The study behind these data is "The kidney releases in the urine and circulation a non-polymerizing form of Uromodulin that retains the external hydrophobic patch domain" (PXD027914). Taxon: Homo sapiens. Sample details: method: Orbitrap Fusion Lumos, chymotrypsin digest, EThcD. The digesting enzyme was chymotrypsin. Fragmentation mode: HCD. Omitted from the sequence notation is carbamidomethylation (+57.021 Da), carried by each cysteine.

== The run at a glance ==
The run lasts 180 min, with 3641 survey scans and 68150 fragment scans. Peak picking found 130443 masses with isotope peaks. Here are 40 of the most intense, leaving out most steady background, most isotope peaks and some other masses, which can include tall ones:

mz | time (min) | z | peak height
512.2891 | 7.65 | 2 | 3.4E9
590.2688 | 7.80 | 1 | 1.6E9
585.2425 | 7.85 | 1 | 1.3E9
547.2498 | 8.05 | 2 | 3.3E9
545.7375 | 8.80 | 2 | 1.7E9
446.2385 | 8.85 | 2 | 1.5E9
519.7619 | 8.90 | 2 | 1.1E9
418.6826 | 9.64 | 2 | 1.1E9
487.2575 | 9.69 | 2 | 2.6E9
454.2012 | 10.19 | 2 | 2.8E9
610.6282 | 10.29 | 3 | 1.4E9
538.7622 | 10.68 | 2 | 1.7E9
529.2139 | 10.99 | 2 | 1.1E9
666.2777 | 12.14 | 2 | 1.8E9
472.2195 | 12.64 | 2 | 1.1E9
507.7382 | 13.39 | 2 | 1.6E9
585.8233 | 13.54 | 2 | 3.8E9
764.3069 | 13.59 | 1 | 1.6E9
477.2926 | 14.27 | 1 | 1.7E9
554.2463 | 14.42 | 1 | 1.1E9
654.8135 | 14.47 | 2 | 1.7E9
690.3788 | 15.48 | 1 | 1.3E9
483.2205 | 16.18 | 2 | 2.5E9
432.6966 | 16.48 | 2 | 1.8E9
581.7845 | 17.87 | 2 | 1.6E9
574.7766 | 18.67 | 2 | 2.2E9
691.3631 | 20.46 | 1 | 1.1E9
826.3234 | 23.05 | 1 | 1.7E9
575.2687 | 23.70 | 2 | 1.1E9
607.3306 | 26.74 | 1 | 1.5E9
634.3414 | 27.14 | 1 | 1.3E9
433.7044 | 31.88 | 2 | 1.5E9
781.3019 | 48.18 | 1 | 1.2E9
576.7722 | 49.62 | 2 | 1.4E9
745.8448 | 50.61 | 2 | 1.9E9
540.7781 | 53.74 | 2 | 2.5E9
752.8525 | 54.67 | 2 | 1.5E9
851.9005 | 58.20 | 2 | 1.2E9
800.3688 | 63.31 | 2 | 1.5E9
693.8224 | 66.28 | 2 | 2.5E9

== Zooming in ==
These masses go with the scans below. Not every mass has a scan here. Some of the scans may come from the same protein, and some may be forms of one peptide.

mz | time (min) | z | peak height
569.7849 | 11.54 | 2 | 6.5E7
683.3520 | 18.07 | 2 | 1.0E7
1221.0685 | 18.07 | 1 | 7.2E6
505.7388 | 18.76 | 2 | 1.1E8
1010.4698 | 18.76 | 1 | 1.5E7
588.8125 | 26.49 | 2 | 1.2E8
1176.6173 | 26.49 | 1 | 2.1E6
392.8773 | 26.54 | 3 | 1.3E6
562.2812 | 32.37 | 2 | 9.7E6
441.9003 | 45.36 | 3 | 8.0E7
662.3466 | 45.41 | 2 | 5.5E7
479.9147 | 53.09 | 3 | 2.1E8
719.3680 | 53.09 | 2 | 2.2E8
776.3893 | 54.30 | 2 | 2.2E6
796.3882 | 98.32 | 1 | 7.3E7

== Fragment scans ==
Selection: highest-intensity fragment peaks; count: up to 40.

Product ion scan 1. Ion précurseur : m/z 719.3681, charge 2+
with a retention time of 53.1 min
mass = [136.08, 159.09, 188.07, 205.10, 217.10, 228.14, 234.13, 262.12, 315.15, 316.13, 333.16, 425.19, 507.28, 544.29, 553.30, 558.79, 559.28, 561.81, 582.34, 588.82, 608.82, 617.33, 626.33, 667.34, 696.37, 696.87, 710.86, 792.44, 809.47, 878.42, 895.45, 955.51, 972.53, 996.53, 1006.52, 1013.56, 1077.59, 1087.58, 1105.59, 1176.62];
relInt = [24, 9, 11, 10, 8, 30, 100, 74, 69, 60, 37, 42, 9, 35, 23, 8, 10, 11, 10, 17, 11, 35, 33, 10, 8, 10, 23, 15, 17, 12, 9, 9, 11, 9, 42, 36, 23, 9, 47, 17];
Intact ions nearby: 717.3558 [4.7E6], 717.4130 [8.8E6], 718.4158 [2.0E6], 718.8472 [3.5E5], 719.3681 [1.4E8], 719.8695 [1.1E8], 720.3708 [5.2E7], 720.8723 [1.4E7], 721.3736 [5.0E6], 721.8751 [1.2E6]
Peak labels: 205.10 -> y1, 333.16 -> y2, 1013.56 -> y8, 507.28 -> y8++, 1176.62 -> y9, 588.82 -> y9++, 262.12 -> b2, 425.19 -> b3, 878.42 -> b7, 1006.52 -> b8, 1105.59 -> b9, 553.30 -> b9++, 617.33 -> b10++, 315.15 -> y2-H2O, 316.13 -> y2-NH3, 996.53 -> y8-NH3, 1087.58 -> b9-H2O, 544.29 -> b9-H2O++, 608.82 -> b10-NH3++, 234.13 -> a2, 1077.59 -> a9, 710.86 -> prec-NH3++, 228.14 -> internal VQ, 582.34 -> internal PREAK, 136.08 -> imm. Y, 159.09 -> imm. W
Suggested sequence: NFYPREAKVQW
Posterior probability: 99%
Protein: Immunoglobulin kappa light chain (P0DOX7) (or a close relative)

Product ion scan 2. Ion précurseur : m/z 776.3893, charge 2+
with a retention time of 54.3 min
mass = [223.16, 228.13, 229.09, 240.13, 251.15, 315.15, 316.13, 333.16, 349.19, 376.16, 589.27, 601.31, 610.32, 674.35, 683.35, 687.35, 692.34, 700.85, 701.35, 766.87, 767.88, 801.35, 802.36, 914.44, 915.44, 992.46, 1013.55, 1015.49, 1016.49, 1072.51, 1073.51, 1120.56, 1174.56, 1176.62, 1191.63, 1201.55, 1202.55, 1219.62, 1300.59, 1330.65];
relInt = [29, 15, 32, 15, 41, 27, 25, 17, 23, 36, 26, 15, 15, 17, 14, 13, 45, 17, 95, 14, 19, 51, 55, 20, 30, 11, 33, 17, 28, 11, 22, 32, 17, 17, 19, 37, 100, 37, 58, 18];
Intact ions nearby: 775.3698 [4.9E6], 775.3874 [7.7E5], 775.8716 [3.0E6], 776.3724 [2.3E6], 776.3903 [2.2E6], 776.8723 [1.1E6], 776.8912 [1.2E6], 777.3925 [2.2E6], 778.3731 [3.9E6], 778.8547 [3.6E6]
Relative to scan 1, this peptide measures about 114.04 Da heavier. The peaks in common include that scan's y2, y8 and y9. Moved by the same mass, divided by the ion's charge: scan 1's b2 to 376.16 (b3 here), b7 to 992.46 (b8 here), b8 to 1120.56 (b9 here), b9 to 1219.62 (b10 here), b9++ to 610.32 (b10++ here).
Peak labels: 333.16 -> y2, 1013.55 -> y8, 1176.62 -> y9, 229.09 -> b2, 376.16 -> b3, 992.46 -> b8, 1120.56 -> b9, 1219.62 -> b10, 610.32 -> b10++, 674.35 -> b11++, 315.15 -> y2-H2O, 316.13 -> y2-NH3, 601.31 -> b10-H2O++, 1330.65 -> b11-NH3, 1191.63 -> a10, 767.88 -> prec-NH3++
Suggested sequence: NNFYPREAKVQW
Posterior probability: 99%
Protein: Immunoglobulin kappa light chain (P0DOX7) (or a close relative)

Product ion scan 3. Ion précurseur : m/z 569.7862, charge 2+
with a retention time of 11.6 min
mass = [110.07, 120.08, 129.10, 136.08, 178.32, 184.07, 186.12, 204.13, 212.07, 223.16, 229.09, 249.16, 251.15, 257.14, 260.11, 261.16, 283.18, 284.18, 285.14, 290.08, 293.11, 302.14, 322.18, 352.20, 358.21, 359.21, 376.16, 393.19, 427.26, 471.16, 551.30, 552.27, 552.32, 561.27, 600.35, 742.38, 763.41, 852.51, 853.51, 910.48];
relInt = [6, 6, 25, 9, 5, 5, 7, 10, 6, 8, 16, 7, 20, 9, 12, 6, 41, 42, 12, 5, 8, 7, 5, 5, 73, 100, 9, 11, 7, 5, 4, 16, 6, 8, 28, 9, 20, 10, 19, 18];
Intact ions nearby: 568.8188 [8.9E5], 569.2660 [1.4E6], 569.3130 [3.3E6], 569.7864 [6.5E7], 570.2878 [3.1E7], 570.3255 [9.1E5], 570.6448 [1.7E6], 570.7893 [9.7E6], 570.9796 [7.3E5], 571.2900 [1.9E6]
Relative to scan 2, the neutral mass is about 413.21 Da lighter. The peaks in common include that scan's b2 and b3. Shifted by that mass: that scan's y8 to 600.35 (y5 here), y9 to 763.41 (y6 here).
Peak labels: 600.35 -> y5, 763.41 -> y6, 910.48 -> y7, 229.09 -> b2, 376.16 -> b3, 129.10 -> y1-H2O, 212.07 -> b2-NH3, 561.27 -> prec-NH3++, 120.08 -> imm. F, 136.08 -> imm. Y
Suggested sequence: NNFYPREAK
Posterior probability: 85%
Alternatives: anything else (15%)
Protein: Immunoglobulin kappa light chain (P0DOX7) (or a close relative)

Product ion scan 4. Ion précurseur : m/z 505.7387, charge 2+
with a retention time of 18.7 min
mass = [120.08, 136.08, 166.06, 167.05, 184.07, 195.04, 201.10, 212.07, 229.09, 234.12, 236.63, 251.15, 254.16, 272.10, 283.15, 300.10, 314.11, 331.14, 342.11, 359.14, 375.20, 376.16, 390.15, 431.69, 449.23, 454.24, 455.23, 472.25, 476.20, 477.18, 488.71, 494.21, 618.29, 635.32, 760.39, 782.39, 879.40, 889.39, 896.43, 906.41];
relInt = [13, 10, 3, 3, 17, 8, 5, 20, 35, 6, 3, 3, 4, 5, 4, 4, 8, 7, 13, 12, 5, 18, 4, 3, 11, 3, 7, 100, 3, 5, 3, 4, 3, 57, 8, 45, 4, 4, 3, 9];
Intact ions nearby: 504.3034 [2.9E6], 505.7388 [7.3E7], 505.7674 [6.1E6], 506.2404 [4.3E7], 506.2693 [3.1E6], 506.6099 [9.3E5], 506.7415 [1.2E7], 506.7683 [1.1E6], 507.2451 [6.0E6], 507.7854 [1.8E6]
Compared with scan 3, this peptide measures about 128.10 Da lighter. The peaks in common include scan 3's b2 and b3. Shifted by that mass: that scan's y5 to 472.25 (y4 here), y6 to 635.32 (y5 here), y7 to 782.39 (y6 here).
Peak labels: 375.20 -> y3, 472.25 -> y4, 236.63 -> y4++, 635.32 -> y5, 782.39 -> y6, 896.43 -> y7, 229.09 -> b2, 376.16 -> b3, 454.24 -> y4-H2O, 455.23 -> y4-NH3, 618.29 -> y5-NH3, 879.40 -> y7-NH3, 212.07 -> b2-NH3, 359.14 -> b3-NH3, 201.10 -> a2, 254.16 -> internal PR, 120.08 -> imm. F, 136.08 -> imm. Y
Suggested sequence: NNFYPREA
Posterior probability: 99%
Protein: Immunoglobulin kappa light chain (P0DOX7) (or a close relative)

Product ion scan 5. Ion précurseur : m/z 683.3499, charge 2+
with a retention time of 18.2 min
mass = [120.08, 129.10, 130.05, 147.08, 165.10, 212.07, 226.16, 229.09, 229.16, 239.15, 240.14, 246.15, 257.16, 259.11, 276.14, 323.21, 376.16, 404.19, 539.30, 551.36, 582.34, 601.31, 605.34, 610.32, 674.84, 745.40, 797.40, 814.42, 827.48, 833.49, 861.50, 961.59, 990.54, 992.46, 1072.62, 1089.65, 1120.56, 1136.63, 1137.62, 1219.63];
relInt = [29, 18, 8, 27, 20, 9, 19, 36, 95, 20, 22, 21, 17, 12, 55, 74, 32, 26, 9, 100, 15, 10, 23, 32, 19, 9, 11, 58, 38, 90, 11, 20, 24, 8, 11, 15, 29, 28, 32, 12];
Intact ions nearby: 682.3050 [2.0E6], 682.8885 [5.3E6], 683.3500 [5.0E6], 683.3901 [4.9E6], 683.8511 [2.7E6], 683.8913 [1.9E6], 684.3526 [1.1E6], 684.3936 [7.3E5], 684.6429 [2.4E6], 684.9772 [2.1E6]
Compared with scan 2, the neutral mass is about 186.08 Da lighter. Recurring here: that scan's b2, b3, b8, b9, b10 and b10++. Shifted by that mass: that scan's y2 to 147.08 (y1 here), y8 to 827.48 (y7 here), y9 to 990.54 (y8 here).
Peak labels: 147.08 -> y1, 246.15 -> y2, 827.48 -> y7, 990.54 -> y8, 229.09 -> b2, 376.16 -> b3, 992.46 -> b8, 1120.56 -> b9, 1219.63 -> b10, 610.32 -> b10++, 130.05 -> y1-NH3, 212.07 -> b2-NH3, 601.31 -> b10-H2O++, 674.84 -> prec-NH3++, 582.34 -> internal PREAK, 120.08 -> imm. F
Suggested sequence: NNFYPREAKVQ
Posterior probability: 99%
Protein: Immunoglobulin kappa light chain (P0DOX7) (or a close relative)

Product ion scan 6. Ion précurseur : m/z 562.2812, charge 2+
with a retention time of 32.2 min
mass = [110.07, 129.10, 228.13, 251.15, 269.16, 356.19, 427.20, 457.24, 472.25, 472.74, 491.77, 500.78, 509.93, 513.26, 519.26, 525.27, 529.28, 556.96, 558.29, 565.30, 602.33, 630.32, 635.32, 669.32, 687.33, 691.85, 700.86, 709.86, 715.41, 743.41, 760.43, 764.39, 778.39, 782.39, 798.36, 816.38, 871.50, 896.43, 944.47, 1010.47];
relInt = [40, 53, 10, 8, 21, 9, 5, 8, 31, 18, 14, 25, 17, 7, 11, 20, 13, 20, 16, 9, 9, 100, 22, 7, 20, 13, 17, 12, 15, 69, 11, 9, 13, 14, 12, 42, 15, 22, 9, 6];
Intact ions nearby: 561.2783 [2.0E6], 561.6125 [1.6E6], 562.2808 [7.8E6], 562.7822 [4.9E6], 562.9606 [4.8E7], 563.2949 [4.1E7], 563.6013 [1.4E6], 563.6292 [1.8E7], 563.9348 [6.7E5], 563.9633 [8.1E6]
Against scan 4, this peptide measures about 113.09 Da heavier. Shared peaks include that scan's y4, y5, y6 and y7.
Peak labels: 472.25 -> y4, 635.32 -> y5, 782.39 -> y6, 896.43 -> y7, 1010.47 -> y8, 228.13 -> b2
Suggested sequence: LNNFYPREA
Posterior probability: 90%
Protein: Immunoglobulin kappa light chain (P0DOX7) (or a close relative)

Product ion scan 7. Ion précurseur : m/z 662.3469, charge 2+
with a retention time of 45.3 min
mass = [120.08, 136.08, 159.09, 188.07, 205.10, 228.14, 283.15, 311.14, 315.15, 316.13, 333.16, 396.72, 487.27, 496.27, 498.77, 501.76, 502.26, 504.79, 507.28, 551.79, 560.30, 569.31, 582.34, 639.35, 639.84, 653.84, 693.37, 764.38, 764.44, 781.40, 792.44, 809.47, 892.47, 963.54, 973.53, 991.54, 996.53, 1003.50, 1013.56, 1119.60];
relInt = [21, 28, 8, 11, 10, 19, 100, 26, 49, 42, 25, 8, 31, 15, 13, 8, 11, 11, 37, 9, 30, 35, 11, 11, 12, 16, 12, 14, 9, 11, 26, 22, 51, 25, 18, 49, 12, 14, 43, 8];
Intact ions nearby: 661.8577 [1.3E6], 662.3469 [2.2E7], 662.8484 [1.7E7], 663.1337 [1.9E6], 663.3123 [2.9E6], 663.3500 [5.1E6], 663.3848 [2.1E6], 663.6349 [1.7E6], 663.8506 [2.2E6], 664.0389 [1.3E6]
Against scan 1, the neutral mass is about 114.04 Da lighter. Shared peaks include that scan's y1, y2, y8 and y8++. Moved by the same mass, divided by the ion's charge: scan 1's b3 to 311.14 (b2 here), b7 to 764.38 (b6 here), b8 to 892.47 (b7 here), b9 to 991.54 (b8 here), b9++ to 496.27 (b8++ here).
Peak labels: 205.10 -> y1, 333.16 -> y2, 1013.56 -> y8, 507.28 -> y8++, 311.14 -> b2, 764.38 -> b6, 892.47 -> b7, 991.54 -> b8, 496.27 -> b8++, 1119.60 -> b9, 560.30 -> b9++, 315.15 -> y2-H2O, 316.13 -> y2-NH3, 996.53 -> y8-NH3, 498.77 -> y8-NH3++, 973.53 -> b8-H2O, 487.27 -> b8-H2O++, 551.79 -> b9-NH3++, 283.15 -> a2, 963.54 -> a8, 653.84 -> prec-NH3++, 228.14 -> internal VQ, 582.34 -> internal PREAK, 120.08 -> imm. F, 136.08 -> imm. Y, 159.09 -> imm. W
Suggested sequence: FYPREAKVQW
Posterior probability: 99%
Protein: Immunoglobulin kappa light chain (P0DOX7) (or a close relative)

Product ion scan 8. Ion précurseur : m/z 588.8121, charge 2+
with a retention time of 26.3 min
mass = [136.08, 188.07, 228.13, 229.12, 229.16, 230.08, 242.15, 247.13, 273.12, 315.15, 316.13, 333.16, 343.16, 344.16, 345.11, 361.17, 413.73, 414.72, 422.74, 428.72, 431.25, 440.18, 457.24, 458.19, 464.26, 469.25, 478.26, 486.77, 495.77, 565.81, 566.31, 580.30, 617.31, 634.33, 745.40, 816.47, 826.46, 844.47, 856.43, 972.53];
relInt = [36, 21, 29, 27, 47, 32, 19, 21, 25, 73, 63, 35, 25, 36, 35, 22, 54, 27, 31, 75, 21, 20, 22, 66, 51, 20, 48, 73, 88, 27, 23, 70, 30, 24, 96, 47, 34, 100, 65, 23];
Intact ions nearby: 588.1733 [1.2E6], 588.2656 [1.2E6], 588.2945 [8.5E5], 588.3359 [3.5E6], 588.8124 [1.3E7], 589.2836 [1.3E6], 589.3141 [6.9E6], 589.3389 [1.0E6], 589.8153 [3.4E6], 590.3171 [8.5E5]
Relative to scan 7, the neutral mass is about 147.07 Da lighter. Recurring here: scan 7's y2. Moved by the same mass, divided by the ion's charge: scan 7's b6 to 617.31 (b5 here), b7 to 745.40 (b6 here), b8 to 844.47 (b7 here), b8++ to 422.74 (b7++ here), b9 to 972.53 (b8 here).
Peak labels: 333.16 -> y2, 617.31 -> b5, 745.40 -> b6, 844.47 -> b7, 422.74 -> b7++, 972.53 -> b8, 486.77 -> b8++, 315.15 -> y2-H2O, 316.13 -> y2-NH3, 826.46 -> b7-H2O, 413.73 -> b7-H2O++, 478.26 -> b8-NH3++, 816.47 -> a7, 580.30 -> prec-NH3++, 228.13 -> internal VQ, 136.08 -> imm. Y
Suggested sequence: YPREAKVQW
Posterior probability: 99%
Protein: Immunoglobulin kappa light chain (P0DOX7) (or a close relative)

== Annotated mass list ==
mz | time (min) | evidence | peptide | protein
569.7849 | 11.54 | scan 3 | NNFYPREAK | Immunoglobulin kappa light chain (P0DOX7) (or a close relative)
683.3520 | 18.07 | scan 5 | NNFYPREAKVQ | Immunoglobulin kappa light chain (P0DOX7) (or a close relative)
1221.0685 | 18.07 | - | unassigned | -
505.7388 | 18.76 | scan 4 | NNFYPREA | Immunoglobulin kappa light chain (P0DOX7) (or a close relative)
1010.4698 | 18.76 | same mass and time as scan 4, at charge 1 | NNFYPREA | Immunoglobulin kappa light chain (P0DOX7) (or a close relative)
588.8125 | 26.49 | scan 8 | YPREAKVQW | Immunoglobulin kappa light chain (P0DOX7) (or a close relative)
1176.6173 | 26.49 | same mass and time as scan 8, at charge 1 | YPREAKVQW | Immunoglobulin kappa light chain (P0DOX7) (or a close relative)
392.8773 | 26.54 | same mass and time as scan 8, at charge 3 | YPREAKVQW | Immunoglobulin kappa light chain (P0DOX7) (or a close relative)
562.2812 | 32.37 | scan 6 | LNNFYPREA | Immunoglobulin kappa light chain (P0DOX7) (or a close relative)
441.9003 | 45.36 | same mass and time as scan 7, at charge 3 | FYPREAKVQW | Immunoglobulin kappa light chain (P0DOX7) (or a close relative)
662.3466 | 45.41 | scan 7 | FYPREAKVQW | Immunoglobulin kappa light chain (P0DOX7) (or a close relative)
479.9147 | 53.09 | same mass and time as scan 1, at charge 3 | NFYPREAKVQW | Immunoglobulin kappa light chain (P0DOX7) (or a close relative)
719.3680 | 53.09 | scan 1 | NFYPREAKVQW | Immunoglobulin kappa light chain (P0DOX7) (or a close relative)
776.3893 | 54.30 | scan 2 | NNFYPREAKVQW | Immunoglobulin kappa light chain (P0DOX7) (or a close relative)
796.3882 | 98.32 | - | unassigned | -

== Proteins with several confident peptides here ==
- Scans 1, 2, 3, 4, 5, 6, 7 and 8: 8 peptides of Immunoglobulin kappa light chain (P0DOX7). These scans cover residues 136-148 of its 214 residues. Each could also come from a close relative.